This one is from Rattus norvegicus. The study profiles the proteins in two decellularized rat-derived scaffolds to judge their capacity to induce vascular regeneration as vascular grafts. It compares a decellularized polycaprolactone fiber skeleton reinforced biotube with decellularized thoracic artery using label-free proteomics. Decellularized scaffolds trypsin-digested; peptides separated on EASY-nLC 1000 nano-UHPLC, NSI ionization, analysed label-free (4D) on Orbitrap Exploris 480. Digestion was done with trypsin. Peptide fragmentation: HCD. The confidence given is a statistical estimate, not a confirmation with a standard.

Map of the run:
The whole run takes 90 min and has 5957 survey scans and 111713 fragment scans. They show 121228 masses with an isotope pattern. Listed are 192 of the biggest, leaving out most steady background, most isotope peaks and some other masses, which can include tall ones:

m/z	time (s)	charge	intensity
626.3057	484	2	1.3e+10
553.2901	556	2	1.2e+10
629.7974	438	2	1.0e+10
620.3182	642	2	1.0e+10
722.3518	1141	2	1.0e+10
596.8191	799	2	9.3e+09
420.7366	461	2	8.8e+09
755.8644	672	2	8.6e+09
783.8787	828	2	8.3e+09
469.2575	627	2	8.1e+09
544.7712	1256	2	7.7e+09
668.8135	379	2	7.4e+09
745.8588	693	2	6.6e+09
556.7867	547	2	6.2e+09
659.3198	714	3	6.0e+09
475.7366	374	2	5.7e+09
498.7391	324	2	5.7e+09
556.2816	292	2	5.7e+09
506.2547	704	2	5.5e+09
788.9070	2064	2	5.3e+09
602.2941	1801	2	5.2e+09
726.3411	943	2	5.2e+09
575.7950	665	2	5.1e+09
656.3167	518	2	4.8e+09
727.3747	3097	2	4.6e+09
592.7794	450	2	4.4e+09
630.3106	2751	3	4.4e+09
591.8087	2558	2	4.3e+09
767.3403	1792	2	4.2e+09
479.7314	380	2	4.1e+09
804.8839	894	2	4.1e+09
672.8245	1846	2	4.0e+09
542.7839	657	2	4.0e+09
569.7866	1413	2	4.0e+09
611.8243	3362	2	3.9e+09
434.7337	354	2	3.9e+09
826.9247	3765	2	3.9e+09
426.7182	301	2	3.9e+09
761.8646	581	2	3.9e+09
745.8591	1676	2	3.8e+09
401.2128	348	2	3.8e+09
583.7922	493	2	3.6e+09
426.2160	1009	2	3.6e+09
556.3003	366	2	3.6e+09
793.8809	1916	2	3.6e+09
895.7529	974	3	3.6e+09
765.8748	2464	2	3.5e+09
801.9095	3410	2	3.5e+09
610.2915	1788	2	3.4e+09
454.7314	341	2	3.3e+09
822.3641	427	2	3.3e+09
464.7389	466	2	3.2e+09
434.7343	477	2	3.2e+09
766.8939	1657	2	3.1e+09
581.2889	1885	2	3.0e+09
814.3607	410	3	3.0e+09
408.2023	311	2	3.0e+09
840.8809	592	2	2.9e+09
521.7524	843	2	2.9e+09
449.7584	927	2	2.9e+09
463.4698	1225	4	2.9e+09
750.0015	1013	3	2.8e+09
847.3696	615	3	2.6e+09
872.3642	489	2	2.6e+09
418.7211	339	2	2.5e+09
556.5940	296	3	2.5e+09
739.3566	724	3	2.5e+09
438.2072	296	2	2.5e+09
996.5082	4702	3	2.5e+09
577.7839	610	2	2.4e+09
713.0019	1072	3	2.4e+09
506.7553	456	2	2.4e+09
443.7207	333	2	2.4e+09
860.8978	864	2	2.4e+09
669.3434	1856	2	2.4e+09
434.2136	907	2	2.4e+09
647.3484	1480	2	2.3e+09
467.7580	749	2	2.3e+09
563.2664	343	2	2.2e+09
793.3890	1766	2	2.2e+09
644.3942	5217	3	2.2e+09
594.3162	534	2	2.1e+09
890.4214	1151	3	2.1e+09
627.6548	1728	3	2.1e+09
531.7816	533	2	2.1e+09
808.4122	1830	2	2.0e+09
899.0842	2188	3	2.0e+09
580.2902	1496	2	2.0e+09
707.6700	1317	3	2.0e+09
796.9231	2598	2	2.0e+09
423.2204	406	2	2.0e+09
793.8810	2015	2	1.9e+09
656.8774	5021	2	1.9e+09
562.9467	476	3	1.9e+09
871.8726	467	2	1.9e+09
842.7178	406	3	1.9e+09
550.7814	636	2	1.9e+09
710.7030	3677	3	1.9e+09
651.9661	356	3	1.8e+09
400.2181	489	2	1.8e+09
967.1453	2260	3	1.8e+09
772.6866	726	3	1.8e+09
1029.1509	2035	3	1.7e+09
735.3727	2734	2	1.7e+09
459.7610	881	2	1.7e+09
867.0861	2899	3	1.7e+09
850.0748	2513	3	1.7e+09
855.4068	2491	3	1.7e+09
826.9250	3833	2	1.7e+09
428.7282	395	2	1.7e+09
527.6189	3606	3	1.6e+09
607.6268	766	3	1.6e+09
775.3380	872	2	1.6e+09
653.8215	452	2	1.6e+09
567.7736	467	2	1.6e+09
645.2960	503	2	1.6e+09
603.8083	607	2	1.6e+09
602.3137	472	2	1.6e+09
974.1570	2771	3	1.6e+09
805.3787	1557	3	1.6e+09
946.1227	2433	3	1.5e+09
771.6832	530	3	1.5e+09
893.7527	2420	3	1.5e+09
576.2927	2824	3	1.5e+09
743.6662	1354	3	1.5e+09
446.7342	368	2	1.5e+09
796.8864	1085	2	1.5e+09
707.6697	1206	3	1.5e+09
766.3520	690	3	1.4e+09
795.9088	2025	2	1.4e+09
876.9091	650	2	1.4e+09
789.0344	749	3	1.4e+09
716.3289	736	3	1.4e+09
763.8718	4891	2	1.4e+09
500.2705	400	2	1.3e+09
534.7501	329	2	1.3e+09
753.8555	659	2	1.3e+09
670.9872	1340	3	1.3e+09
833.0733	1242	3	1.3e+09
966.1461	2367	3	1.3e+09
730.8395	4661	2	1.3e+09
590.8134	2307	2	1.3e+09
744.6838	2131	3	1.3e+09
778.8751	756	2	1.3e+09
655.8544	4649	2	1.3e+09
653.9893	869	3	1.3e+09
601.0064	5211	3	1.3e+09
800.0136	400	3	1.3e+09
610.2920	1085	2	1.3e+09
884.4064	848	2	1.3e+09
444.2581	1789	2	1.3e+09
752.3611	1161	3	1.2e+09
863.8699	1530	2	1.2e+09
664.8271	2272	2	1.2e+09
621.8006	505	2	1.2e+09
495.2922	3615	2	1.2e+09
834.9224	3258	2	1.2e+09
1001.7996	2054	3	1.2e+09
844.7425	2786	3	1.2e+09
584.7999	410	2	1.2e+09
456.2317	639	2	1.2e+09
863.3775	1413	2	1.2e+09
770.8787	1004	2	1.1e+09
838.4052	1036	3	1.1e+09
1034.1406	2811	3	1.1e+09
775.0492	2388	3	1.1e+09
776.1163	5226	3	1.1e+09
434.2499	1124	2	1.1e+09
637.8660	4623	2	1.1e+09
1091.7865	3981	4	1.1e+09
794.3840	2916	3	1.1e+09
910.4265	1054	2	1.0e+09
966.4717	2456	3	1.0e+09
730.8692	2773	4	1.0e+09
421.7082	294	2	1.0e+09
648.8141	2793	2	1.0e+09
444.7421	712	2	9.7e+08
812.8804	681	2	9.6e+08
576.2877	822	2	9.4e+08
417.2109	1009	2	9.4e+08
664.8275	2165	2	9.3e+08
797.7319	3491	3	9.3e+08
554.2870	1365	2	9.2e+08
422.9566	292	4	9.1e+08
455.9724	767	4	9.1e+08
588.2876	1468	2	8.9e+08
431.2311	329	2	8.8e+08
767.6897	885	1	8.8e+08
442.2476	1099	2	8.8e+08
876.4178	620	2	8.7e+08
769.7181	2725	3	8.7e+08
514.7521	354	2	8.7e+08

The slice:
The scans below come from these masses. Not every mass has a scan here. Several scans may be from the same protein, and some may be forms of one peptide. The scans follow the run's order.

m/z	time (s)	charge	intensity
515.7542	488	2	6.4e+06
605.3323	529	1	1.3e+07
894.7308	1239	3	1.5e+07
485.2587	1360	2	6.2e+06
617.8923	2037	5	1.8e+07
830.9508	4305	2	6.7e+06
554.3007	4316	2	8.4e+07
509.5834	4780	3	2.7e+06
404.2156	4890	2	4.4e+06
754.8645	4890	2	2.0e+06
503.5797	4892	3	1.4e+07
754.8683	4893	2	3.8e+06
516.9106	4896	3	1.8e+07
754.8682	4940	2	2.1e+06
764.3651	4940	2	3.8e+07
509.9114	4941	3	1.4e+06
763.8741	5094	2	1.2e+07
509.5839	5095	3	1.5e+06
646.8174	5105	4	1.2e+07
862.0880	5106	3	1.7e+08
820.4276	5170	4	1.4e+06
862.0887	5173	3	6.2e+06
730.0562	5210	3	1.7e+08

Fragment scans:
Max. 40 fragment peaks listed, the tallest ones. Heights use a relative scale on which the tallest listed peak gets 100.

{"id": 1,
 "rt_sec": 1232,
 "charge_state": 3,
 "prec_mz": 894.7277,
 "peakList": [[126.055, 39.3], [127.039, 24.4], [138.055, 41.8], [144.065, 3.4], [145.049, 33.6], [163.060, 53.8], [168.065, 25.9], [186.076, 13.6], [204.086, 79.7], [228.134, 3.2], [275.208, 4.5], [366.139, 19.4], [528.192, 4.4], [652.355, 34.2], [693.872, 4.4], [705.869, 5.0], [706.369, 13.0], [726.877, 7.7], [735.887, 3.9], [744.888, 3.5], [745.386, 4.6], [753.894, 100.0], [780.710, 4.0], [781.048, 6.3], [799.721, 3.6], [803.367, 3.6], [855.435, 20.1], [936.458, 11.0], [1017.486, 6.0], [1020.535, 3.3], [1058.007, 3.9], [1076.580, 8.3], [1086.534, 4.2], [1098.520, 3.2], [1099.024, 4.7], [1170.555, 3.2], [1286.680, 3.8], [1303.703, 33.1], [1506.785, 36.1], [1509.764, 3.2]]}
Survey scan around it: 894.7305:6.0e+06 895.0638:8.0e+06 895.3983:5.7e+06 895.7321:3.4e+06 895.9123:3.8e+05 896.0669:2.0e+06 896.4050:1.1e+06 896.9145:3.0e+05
Ions assigned: {"138.055": "oxonium HexNAc fragment", "144.065": "oxonium HexNAc fragment", "168.065": "oxonium HexNAc-2H2O", "186.076": "oxonium HexNAc-H2O", "204.086": "oxonium HexNAc", "228.134": "b2", "275.208": "y2", "366.139": "oxonium HexHexNAc", "528.192": "oxonium Hex2HexNAc", "652.355": "Y0²⁺", "753.894": "Y1²⁺", "855.435": "Y2²⁺", "936.458": "Y3²⁺", "1017.486": "Y4²⁺", "1076.580": "y9", "1098.520": "Y5²⁺", "1099.024": "Y5²⁺ iso1", "1303.703": "Y0", "1506.785": "Y1"}
Top candidate: N(+1378.48)ITAQIC(+57.02)IDKK
Estimated confidence: 90%

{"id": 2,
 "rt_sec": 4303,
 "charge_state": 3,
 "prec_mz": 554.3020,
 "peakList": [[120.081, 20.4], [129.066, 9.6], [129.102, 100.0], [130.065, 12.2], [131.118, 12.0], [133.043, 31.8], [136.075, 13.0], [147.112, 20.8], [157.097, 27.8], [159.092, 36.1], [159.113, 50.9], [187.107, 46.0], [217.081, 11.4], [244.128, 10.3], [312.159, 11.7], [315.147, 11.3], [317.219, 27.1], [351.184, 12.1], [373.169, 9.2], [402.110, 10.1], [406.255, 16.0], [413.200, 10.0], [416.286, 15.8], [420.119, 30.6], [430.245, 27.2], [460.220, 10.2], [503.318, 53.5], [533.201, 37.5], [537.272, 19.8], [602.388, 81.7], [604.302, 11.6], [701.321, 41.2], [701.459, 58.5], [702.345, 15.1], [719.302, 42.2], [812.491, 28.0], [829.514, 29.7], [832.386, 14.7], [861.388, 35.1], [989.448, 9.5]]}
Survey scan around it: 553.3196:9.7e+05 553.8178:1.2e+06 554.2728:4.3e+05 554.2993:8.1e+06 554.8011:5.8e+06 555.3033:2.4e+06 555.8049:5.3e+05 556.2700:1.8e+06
Ions assigned: {"129.102": "y1-H2O", "133.043": "imm(C(cam))", "147.112": "y1", "157.097": "internal-VG", "159.113": "y3²⁺", "187.107": "b2", "244.128": "internal-SVG", "317.219": "y3", "373.169": "internal-GSDI", "406.255": "y8-H2O²⁺", "416.286": "y4", "420.119": "internal-C(+57.02)GSD", "460.220": "b4", "503.318": "y5", "602.388": "y6", "701.459": "y7", "719.302": "b7", "812.491": "y8-NH3", "829.514": "y8", "832.386": "b8"}
Top candidate: SVLC(+57.02)GSDIQVVSVGIK
Estimated confidence: 99%

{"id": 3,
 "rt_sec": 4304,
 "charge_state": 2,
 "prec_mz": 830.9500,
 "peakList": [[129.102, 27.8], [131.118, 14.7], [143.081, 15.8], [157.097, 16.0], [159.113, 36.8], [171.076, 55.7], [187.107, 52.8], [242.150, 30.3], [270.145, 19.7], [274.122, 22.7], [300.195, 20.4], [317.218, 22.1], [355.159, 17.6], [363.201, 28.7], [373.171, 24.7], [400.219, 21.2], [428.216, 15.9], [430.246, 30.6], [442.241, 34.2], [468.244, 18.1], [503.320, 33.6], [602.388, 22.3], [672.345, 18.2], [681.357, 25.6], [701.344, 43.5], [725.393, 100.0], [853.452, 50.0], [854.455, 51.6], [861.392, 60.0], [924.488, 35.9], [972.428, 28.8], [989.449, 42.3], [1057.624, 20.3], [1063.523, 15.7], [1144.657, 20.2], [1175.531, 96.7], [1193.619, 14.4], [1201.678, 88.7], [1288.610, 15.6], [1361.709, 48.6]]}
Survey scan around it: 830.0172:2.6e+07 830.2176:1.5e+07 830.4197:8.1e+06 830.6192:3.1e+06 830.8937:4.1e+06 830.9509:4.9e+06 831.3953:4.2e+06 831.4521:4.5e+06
The same neutral mass as scan 2, at another charge and at about the same time. Shared peaks include that scan's b2, y3, y5 and y6.
Ions assigned: {"129.102": "y1-H2O", "159.113": "a2", "187.107": "b2", "300.195": "b3", "317.218": "y3", "373.171": "internal-GSDI", "503.320": "y5", "602.388": "y6", "681.357": "y13²⁺", "1057.624": "y10", "1144.657": "y11", "1201.678": "y12", "1361.709": "y13"}
Top candidate: SVLC(+57.02)GSDIQVVSVGIK
Estimated confidence: 99%

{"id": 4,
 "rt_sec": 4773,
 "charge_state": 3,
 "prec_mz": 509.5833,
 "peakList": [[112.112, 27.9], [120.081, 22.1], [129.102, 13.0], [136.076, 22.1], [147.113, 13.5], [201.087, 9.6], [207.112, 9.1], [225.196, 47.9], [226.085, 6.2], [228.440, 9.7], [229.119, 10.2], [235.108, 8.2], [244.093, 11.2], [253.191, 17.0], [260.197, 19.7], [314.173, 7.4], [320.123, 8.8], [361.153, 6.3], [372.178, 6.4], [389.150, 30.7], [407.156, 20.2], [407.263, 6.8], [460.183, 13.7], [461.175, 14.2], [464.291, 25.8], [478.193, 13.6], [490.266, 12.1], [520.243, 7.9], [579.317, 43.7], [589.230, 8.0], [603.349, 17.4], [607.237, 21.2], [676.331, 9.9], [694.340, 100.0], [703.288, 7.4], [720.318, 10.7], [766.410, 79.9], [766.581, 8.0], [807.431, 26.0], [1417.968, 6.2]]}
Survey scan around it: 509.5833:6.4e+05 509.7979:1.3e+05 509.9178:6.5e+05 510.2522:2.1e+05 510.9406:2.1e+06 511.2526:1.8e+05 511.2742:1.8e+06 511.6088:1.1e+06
Ions assigned: {"120.081": "imm(F)", "129.102": "y1-H2O", "136.076": "imm(Y)", "147.113": "y1", "201.087": "internal-AE", "207.112": "internal-YA-CO", "226.085": "b2-H2O", "229.119": "internal-LD", "235.108": "internal-YA", "244.093": "b2", "260.197": "y2", "314.173": "internal-AEL", "320.123": "internal-DGF", "389.150": "b3-H2O", "407.156": "b3", "407.263": "y3", "460.183": "b4-H2O", "464.291": "y4", "478.193": "b4", "579.317": "y5", "589.230": "b5-H2O", "607.237": "b5", "676.331": "y6-H2O", "694.340": "y6", "703.288": "b6-NH3", "720.318": "b6", "807.431": "y7"}
Top candidate: ENYAELLDDGFLK
Estimated confidence: 99%

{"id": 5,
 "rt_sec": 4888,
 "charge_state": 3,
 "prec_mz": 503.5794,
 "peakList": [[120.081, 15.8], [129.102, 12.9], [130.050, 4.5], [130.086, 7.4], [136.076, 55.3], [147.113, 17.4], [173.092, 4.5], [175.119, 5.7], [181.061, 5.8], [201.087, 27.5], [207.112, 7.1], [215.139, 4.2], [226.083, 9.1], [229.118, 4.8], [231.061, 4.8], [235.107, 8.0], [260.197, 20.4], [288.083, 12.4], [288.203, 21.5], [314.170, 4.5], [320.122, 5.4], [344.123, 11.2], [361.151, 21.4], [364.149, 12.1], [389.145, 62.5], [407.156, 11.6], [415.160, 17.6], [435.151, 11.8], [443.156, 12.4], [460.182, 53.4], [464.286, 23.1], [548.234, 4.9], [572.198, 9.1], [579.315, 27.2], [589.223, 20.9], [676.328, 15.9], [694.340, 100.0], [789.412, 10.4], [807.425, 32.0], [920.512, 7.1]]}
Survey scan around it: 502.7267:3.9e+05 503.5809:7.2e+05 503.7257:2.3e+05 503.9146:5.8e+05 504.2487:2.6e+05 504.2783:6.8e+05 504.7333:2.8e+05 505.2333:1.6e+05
Compared with scan 4, the neutral mass is about 18.01 Da lighter. Recurring here: scan 4's b3, y1, y2, y4, y5, y6 and y7. Shifted by that mass: scan 4's b5 to 589.223.
Ions assigned: {"120.081": "imm(F)", "129.102": "y1-H2O", "130.086": "y1-NH3", "136.076": "imm(Y)", "147.113": "y1", "207.112": "internal-YA-CO", "226.083": "b2-H2O", "229.118": "internal-LD", "231.061": "internal-DD", "235.107": "internal-YA", "260.197": "y2", "288.083": "internal-DDG", "320.122": "internal-DGF", "389.145": "b3-H2O", "407.156": "b3", "435.151": "internal-DDGF", "460.182": "b4-H2O", "464.286": "y4", "572.198": "b5-NH3", "579.315": "y5", "589.223": "b5", "676.328": "y6-H2O", "694.340": "y6", "789.412": "y7-H2O", "807.425": "y7", "920.512": "y8"}
Top candidate: ENYAE(-18.01)LLDDGFLK
Estimated confidence: 90%

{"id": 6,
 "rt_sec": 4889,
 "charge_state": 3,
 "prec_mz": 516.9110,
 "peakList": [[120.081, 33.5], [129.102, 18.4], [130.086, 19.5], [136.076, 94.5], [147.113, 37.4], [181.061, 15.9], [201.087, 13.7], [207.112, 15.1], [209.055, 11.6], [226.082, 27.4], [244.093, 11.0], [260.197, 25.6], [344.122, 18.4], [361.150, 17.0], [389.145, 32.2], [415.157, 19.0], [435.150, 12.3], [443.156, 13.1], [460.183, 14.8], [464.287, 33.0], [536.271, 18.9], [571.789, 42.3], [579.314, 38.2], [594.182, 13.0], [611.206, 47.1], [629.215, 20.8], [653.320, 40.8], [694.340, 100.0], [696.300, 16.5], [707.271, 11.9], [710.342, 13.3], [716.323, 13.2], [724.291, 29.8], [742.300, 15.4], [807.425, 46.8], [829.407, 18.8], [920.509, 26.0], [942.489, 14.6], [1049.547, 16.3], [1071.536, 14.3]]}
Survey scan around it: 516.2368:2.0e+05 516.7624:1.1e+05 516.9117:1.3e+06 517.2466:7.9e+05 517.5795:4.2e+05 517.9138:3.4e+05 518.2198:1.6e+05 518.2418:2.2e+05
Relative to scan 4, this peptide measures about 21.98 Da heavier. Recurring here: that scan's b2, y1, y2, y4, y5, y6 and y7. Shifted by that mass: that scan's b5 to 629.215, b6 to 742.300.
Ions assigned: {"120.081": "imm(F)", "129.102": "y1-H2O", "130.086": "y1-NH3", "136.076": "imm(Y)", "147.113": "y1", "226.082": "b2-H2O", "244.093": "b2", "260.197": "y2", "389.145": "b3-H2O", "435.150": "internal-DDGF", "460.183": "b4-H2O", "464.287": "y4", "536.271": "y9²⁺", "571.789": "y10²⁺", "579.314": "y5", "611.206": "b5-H2O", "629.215": "b5", "653.320": "y11²⁺", "694.340": "y6", "710.342": "y12²⁺", "724.291": "b6-H2O", "742.300": "b6", "807.425": "y7", "920.509": "y8", "1071.536": "y9"}
Top candidate: ENYAELLDDGFLK plus a sodium ion in place of a proton (+21.982 Da), site not determined
Estimated confidence: 90%

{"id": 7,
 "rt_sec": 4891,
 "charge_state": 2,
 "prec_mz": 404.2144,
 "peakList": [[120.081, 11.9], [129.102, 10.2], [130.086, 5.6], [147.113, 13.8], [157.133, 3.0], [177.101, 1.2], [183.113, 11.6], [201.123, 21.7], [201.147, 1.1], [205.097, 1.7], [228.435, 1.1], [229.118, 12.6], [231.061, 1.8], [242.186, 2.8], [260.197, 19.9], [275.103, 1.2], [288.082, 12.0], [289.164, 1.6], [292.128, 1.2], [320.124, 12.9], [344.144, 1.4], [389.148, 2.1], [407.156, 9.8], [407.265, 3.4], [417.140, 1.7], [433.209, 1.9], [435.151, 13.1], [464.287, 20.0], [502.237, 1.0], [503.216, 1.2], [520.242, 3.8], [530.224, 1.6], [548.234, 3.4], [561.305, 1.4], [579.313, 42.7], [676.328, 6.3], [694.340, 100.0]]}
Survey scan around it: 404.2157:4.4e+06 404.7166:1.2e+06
Against scan 4, the neutral mass is about 719.31 Da lighter. The peaks in common include scan 4's y1, y2, y3, y4, y5 and y6.
Ions assigned: {"120.081": "imm(F)", "129.102": "y1-H2O", "130.086": "y1-NH3", "147.113": "y1", "177.101": "internal-GF-CO", "201.123": "a2", "205.097": "internal-GF", "229.118": "b2", "231.061": "internal-DD", "242.186": "y2-H2O", "260.197": "y2", "288.082": "internal-DDG", "320.124": "internal-DGF", "344.144": "b3", "407.265": "y3", "433.209": "internal-DGFL", "435.151": "internal-DDGF", "464.287": "y4", "520.242": "a5", "530.224": "b5-H2O", "548.234": "b5", "561.305": "y5-H2O", "579.313": "y5", "676.328": "y6-H2O", "694.340": "y6"}
Top candidate: LDDGFLK
Estimated confidence: 99%

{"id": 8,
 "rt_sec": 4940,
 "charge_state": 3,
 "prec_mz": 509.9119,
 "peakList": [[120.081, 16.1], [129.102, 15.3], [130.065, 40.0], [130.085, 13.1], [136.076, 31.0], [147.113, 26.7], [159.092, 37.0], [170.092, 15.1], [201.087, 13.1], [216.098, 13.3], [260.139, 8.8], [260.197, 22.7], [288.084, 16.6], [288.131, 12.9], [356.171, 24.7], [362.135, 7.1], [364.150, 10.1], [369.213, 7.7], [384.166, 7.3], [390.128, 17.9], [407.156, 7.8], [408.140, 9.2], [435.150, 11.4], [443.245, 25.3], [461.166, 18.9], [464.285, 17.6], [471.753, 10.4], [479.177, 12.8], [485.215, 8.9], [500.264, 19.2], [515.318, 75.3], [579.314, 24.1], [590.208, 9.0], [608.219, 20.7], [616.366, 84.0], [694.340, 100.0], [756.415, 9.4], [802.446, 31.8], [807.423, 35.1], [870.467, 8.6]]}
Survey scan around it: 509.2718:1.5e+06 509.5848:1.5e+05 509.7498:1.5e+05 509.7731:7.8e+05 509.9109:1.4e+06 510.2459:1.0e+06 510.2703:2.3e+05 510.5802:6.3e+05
Compared with scan 4, this peptide measures about 0.99 Da heavier. Recurring here: scan 4's y1, y2, y4, y5, y6 and y7. Moved by the same mass: that scan's b3 to 408.140, b4 to 479.177, b5 to 608.219.
Ions assigned: {"120.081": "imm(F)", "129.102": "y1-H2O", "130.085": "y1-NH3", "136.076": "imm(Y)", "147.113": "y1", "201.087": "internal-AE", "260.197": "y2", "288.084": "internal-DDG", "364.150": "internal-YAE", "390.128": "b3-H2O", "408.140": "b3", "435.150": "internal-DDGF", "461.166": "b4-H2O", "464.285": "y4", "479.177": "b4", "579.314": "y5", "590.208": "b5-H2O", "608.219": "b5", "694.340": "y6", "807.423": "y7"}
Top candidate: EN(+0.98)YAELLDDGFLK
Estimated confidence: 95%

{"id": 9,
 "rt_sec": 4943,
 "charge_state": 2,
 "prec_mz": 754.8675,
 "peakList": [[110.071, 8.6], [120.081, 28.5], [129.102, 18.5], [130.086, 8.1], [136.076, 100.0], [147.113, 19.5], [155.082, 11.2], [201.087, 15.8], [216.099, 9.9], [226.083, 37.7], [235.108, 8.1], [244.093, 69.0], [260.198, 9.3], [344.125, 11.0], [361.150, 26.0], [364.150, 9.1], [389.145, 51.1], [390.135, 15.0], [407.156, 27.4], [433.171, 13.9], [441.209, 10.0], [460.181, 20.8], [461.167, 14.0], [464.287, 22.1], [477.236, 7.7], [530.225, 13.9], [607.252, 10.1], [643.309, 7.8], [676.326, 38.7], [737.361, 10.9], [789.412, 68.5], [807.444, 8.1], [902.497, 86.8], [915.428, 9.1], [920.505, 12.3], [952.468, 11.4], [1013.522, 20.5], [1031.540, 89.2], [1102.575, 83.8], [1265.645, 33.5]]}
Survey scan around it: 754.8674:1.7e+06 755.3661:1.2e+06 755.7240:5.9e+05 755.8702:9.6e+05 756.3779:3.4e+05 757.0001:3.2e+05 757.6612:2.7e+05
Ions assigned: {"120.081": "imm(F)", "129.102": "y1-H2O", "130.086": "y1-NH3", "136.076": "imm(Y)", "147.113": "y1", "201.087": "internal-AE", "216.099": "a2", "226.083": "b2-H2O", "235.108": "internal-YA", "244.093": "b2", "260.198": "y2", "364.150": "internal-YAE", "389.145": "b3-H2O", "407.156": "b3", "460.181": "b4-H2O", "461.167": "b4-NH3", "464.287": "y4", "477.236": "internal-YAEL", "676.326": "y6", "789.412": "y7", "902.497": "y8", "1013.522": "y9-H2O", "1031.540": "y9", "1102.575": "y10", "1265.645": "y11"}
Top candidate: ENYAELLD(-18.01)DGFLK
Estimated confidence: 45%
Next best: ENYAELLDD(-18.01)GFLK [45%]

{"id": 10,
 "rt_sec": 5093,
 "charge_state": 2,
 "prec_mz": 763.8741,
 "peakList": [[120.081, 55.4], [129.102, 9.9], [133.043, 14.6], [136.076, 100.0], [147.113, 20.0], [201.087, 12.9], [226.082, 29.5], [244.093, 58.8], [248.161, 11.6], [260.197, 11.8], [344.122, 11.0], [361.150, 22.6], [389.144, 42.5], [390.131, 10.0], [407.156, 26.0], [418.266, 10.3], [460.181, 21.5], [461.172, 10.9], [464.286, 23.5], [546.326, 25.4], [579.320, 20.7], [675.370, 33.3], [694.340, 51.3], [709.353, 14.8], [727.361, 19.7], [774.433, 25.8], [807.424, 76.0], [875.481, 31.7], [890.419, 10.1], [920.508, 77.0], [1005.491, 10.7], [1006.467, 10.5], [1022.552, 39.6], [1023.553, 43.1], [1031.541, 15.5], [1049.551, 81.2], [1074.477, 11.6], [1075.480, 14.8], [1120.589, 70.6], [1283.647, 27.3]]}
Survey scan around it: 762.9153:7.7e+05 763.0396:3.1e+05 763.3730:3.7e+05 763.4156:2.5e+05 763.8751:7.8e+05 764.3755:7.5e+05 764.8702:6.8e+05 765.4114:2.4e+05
The same neutral mass as scan 4, at another charge, but 5 min later. Recurring here: that scan's b2, b3, y1, y2, y4, y6 and y7.
Ions assigned: {"120.081": "imm(F)", "129.102": "y1-H2O", "136.076": "imm(Y)", "147.113": "y1", "201.087": "internal-AE", "226.082": "b2-H2O", "244.093": "b2", "260.197": "y2", "389.144": "b3-H2O", "390.131": "b3-NH3", "407.156": "b3", "460.181": "b4-H2O", "464.286": "y4", "694.340": "y6", "807.424": "y7", "920.508": "y8", "1031.541": "y9-H2O", "1049.551": "y9", "1120.589": "y10", "1283.647": "y11"}
Top candidate: ENYAELLDDGFLK
Estimated confidence: 99%
Likely co-fragmented peptide: NPLSDSLYDC(+57.02)VFTVEGAGLTK, charge 3, m/z 762.70; its peaks: y2 248.161, y4 418.266, y6 546.326, y7 675.370, b7 727.361, y8 774.433, y9 875.481, b8 890.419, y10 1022.552

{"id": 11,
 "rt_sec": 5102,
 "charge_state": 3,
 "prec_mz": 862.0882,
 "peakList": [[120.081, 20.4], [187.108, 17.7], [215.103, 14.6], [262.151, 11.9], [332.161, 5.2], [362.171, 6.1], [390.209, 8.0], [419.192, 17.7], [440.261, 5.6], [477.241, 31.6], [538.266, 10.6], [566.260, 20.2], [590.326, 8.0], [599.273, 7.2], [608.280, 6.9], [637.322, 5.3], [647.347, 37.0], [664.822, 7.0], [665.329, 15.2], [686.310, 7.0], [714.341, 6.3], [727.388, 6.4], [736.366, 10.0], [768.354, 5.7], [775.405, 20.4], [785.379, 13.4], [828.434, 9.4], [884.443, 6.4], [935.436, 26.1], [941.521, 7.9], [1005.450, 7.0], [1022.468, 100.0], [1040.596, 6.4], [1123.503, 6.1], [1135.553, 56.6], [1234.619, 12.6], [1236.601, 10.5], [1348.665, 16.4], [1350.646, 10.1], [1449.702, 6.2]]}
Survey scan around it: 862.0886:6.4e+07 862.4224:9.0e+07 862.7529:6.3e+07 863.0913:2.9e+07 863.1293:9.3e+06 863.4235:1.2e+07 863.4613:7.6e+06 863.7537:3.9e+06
Ions assigned: {"120.081": "imm(F)", "187.108": "a2", "215.103": "b2", "262.151": "y2", "362.171": "b3", "390.209": "y3", "419.192": "b4", "477.241": "y4", "538.266": "a5", "566.260": "b5", "590.326": "y5", "647.347": "y6", "665.329": "b6", "736.366": "b7", "775.405": "y7", "935.436": "y8", "1005.450": "y9-NH3", "1022.468": "y9", "1123.503": "b11", "1135.553": "y10", "1234.619": "y11", "1348.665": "y12", "1449.702": "b14"}
Top candidate: DVFGFVAGSDQLNVISC(+57.02)QGLSQSR
Estimated confidence: 99%

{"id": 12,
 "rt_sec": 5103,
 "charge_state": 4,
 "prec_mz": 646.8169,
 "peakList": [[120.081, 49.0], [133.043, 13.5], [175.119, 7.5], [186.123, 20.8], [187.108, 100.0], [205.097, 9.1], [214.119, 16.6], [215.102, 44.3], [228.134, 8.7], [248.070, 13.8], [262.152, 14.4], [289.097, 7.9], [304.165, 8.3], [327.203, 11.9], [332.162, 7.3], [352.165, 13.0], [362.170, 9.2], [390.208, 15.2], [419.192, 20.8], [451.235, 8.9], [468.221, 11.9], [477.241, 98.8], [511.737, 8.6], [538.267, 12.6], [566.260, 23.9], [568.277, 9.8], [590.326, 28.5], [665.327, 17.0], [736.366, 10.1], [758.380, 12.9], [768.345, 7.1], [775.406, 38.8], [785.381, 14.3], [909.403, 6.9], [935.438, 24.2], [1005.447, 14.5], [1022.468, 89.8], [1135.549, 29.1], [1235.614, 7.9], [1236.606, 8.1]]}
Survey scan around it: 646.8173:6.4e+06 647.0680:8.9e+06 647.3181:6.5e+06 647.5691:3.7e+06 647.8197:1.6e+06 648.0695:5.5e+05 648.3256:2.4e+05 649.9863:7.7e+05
The same neutral mass as scan 11, at another charge and at about the same time. Recurring here: scan 11's y2, y3, y4, y5, y7, y8, y9 and y10.
Ions assigned: {"120.081": "imm(F)", "133.043": "imm(C(cam))", "175.119": "y1", "186.123": "internal-NV-CO", "187.108": "a2", "205.097": "internal-FG", "214.119": "internal-NV", "215.102": "b2", "228.134": "internal-LN", "248.070": "internal-SC(+57.02)", "262.152": "y2", "289.097": "internal-C(+57.02)Q", "304.165": "internal-VFG", "327.203": "internal-LNV", "352.165": "internal-FGF", "362.170": "b3", "390.208": "y3", "419.192": "b4", "451.235": "internal-VFGF", "468.221": "y8²⁺", "477.241": "y4", "511.737": "y9²⁺", "538.267": "a5", "566.260": "b5", "568.277": "y10²⁺", "590.326": "y5", "665.327": "b6", "736.366": "b7", "758.380": "y7-NH3", "775.406": "y7", "935.438": "y8", "1005.447": "y9-NH3", "1022.468": "y9", "1135.549": "y10"}
Top candidate: DVFGFVAGSDQLNVISC(+57.02)QGLSQSR
Estimated confidence: 99%

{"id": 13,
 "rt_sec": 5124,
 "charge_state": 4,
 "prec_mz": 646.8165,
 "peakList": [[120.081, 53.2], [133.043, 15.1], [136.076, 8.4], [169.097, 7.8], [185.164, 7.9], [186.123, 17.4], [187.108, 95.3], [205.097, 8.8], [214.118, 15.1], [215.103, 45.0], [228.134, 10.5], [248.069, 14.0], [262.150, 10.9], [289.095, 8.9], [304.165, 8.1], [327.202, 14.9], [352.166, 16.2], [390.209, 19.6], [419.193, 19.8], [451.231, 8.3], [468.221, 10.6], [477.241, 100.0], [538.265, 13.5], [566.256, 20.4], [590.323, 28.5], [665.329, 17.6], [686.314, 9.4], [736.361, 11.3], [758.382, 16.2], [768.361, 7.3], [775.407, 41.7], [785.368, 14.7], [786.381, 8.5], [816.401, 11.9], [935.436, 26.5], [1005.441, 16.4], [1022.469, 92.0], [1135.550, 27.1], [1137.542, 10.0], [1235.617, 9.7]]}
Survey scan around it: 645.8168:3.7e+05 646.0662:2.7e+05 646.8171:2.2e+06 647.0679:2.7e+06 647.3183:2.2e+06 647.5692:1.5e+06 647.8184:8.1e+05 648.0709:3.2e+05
Same precursor as scan 12 and at about the same time. The peaks in common include scan 12's y3, y4, y5, y7, y8, y8²⁺, y9 and y10.
Ions assigned: {"120.081": "imm(F)", "133.043": "imm(C(cam))", "186.123": "internal-NV-CO", "187.108": "a2", "205.097": "internal-FG", "214.118": "internal-NV", "215.103": "b2", "228.134": "internal-LN", "248.069": "internal-SC(+57.02)", "262.150": "y2", "289.095": "internal-C(+57.02)Q", "304.165": "internal-VFG", "327.202": "internal-LNV", "352.166": "internal-FGF", "390.209": "y3", "419.193": "b4", "451.231": "internal-VFGF", "468.221": "y8²⁺", "477.241": "y4", "538.265": "a5", "566.256": "b5", "590.323": "y5", "665.329": "b6", "736.361": "b7", "758.382": "y7-NH3", "775.407": "y7", "935.436": "y8", "1005.441": "y9-NH3", "1022.469": "y9", "1135.550": "y10"}
Top candidate: DVFGFVAGSDQLNVISC(+57.02)QGLSQSR
Estimated confidence: 99%

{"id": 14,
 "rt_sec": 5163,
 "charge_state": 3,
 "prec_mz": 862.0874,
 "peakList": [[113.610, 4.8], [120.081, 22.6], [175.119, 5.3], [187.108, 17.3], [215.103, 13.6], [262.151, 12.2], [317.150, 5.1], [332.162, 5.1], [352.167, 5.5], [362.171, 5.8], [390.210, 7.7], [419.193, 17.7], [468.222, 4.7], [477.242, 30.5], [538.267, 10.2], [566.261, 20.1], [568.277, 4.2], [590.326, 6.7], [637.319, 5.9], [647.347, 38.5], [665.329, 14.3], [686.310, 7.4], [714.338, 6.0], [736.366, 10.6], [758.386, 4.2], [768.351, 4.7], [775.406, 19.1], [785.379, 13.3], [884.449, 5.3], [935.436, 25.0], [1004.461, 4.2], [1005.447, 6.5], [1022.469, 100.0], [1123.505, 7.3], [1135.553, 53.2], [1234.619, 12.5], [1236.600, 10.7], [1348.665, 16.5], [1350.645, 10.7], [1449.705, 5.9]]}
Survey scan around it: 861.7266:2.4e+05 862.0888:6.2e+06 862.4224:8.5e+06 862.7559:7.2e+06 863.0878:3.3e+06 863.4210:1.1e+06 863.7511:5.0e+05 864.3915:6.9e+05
Same neutral mass as scan 12, at another charge. Recurring here: scan 12's y4, y5, y7, y8, y8²⁺, y9, y10 and y10²⁺.
Ions assigned: {"120.081": "imm(F)", "175.119": "y1", "187.108": "a2", "215.103": "b2", "262.151": "y2", "352.167": "internal-FGF", "362.171": "b3", "390.210": "y3", "419.193": "b4", "468.222": "y8²⁺", "477.242": "y4", "538.267": "a5", "566.261": "b5", "568.277": "y10²⁺", "590.326": "y5", "647.347": "y6", "665.329": "b6", "736.366": "b7", "758.386": "y7-NH3", "775.406": "y7", "935.436": "y8", "1004.461": "y9-H2O", "1005.447": "y9-NH3", "1022.469": "y9", "1123.505": "b11", "1135.553": "y10", "1234.619": "y11", "1236.600": "b12", "1348.665": "y12", "1449.705": "b14"}
Top candidate: DVFGFVAGSDQLNVISC(+57.02)QGLSQSR
Estimated confidence: 99%

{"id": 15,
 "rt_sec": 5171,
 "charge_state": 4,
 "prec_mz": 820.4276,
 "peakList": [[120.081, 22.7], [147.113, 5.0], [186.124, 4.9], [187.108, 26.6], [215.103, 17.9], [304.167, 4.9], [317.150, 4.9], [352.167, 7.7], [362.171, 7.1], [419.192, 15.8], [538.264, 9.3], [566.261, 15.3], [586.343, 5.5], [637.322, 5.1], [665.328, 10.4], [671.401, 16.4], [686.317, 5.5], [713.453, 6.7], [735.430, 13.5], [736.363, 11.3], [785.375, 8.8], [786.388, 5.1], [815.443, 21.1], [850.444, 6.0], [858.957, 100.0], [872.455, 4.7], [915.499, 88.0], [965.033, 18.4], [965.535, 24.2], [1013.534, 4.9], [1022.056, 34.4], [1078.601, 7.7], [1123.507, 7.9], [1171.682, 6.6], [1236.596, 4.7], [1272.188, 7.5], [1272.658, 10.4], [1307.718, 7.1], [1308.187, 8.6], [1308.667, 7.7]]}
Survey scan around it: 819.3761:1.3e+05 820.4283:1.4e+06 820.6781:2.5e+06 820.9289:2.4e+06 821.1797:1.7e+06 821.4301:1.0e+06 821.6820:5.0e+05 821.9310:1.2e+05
Against scan 11, this peptide measures about 694.44 Da heavier. Recurring here: that scan's b2, b3, b4, b5, b6, b7 and b11. Moved by the same mass: scan 11's y4 to 1171.682 (y11 here).
Ions assigned: {"120.081": "imm(F)", "147.113": "y1", "187.108": "a2", "215.103": "b2", "304.167": "internal-VFG", "352.167": "internal-FGF", "362.171": "b3", "419.192": "b4", "538.264": "a5", "566.261": "b5", "586.343": "y11²⁺", "665.328": "b6", "671.401": "y13²⁺", "713.453": "y7", "735.430": "y14²⁺", "736.363": "b7", "815.443": "y15²⁺", "850.444": "y16-NH3²⁺", "858.957": "y16²⁺", "915.499": "y17²⁺", "965.033": "y18²⁺", "965.535": "y18²⁺ iso1", "1013.534": "y19-NH3²⁺", "1022.056": "y19²⁺", "1078.601": "y20²⁺", "1123.507": "b11", "1171.682": "y11", "1236.596": "b12"}
Top candidate: DVFGFVAGSDQLNVISC(+57.02)QGLSQSRPGISLVK
Estimated confidence: 99%

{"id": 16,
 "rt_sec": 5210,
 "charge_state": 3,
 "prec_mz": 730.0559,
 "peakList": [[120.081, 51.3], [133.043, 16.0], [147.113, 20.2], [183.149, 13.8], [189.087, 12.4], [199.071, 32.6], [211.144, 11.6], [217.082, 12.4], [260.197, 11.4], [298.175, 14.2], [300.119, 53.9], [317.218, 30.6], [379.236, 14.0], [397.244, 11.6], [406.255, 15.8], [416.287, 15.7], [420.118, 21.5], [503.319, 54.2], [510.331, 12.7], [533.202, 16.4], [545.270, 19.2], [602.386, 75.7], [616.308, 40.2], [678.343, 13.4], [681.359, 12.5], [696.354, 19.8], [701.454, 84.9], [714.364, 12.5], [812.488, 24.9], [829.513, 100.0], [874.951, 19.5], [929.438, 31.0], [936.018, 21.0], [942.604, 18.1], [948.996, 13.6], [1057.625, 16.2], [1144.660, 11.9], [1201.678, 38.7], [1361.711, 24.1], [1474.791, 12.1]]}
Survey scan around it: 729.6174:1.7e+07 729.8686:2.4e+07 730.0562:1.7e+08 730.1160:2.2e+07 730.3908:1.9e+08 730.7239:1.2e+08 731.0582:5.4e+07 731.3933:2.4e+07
Against scan 3, the neutral mass is about 527.26 Da heavier. Shared peaks include scan 3's y3, y5, y6, y10, y11, y12, y13 and y13²⁺. Moved by the same mass: that scan's b2 to 714.364 (b7 here).
Ions assigned: {"133.043": "imm(C(cam))", "147.113": "y1", "183.149": "internal-PL-CO", "189.087": "a2", "199.071": "b2-H2O", "211.144": "internal-PL", "217.082": "b2", "260.197": "y2", "298.175": "internal-PLS", "300.119": "b3-H2O", "317.218": "y3", "397.244": "internal-PLSV", "406.255": "y8-H2O²⁺", "416.287": "y4", "420.118": "internal-C(+57.02)GSD", "503.319": "y5", "510.331": "internal-PLSVL", "602.386": "y6", "681.359": "y13²⁺", "696.354": "b7-H2O", "701.454": "y7", "714.364": "b7", "812.488": "y8-NH3", "829.513": "y8", "936.018": "y18²⁺", "942.604": "y9", "1057.625": "y10", "1144.660": "y11", "1201.678": "y12", "1361.711": "y13", "1474.791": "y14"}
Top candidate: DTTPLSVLC(+57.02)GSDIQVVSVGIK
Estimated confidence: 99%

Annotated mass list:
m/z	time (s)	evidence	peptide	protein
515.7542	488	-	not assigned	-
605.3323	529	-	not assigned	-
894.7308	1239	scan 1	N(+1378.48)ITAQIC(+57.02)IDKK	Col6a1
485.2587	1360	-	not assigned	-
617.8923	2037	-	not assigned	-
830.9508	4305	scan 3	SVLC(+57.02)GSDIQVVSVGIK	Col6a1
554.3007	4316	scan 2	SVLC(+57.02)GSDIQVVSVGIK	Col6a1
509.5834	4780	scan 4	ENYAELLDDGFLK	Col6a1
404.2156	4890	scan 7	LDDGFLK	Col6a1
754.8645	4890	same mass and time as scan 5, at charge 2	ENYAE(-18.01)LLDDGFLK	Col6a1
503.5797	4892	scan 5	ENYAE(-18.01)LLDDGFLK	Col6a1
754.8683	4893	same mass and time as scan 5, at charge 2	ENYAE(-18.01)LLDDGFLK	Col6a1
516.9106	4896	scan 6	ENYAELLDDGFLK + a sodium ion in place of a proton (+21.982 Da) (site open)	Col6a1
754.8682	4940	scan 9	ENYAELLD(-18.01)DGFLK (site uncertain)	Col6a1
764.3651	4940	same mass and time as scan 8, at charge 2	EN(+0.98)YAELLDDGFLK	Col6a1
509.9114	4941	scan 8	EN(+0.98)YAELLDDGFLK	Col6a1
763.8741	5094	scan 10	ENYAELLDDGFLK	Col6a1
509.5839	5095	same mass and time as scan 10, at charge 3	ENYAELLDDGFLK	Col6a1
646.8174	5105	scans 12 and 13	DVFGFVAGSDQLNVISC(+57.02)QGLSQSR	Col6a1
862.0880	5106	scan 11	DVFGFVAGSDQLNVISC(+57.02)QGLSQSR	Col6a1
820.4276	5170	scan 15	DVFGFVAGSDQLNVISC(+57.02)QGLSQSRPGISLVK	Col6a1
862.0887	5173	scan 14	DVFGFVAGSDQLNVISC(+57.02)QGLSQSR	Col6a1
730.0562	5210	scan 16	DTTPLSVLC(+57.02)GSDIQVVSVGIK	Col6a1

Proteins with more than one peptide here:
- Scans 1, 2, 3, 4, 5, 6, 7, 8, 9, 10, 11, 12, 13, 14, 15 and 16: 7 peptides of Collagen alpha-1(VI) chain (Col6a1, D3ZUL3). These scans cover residues 745-820 of its 1034 residues.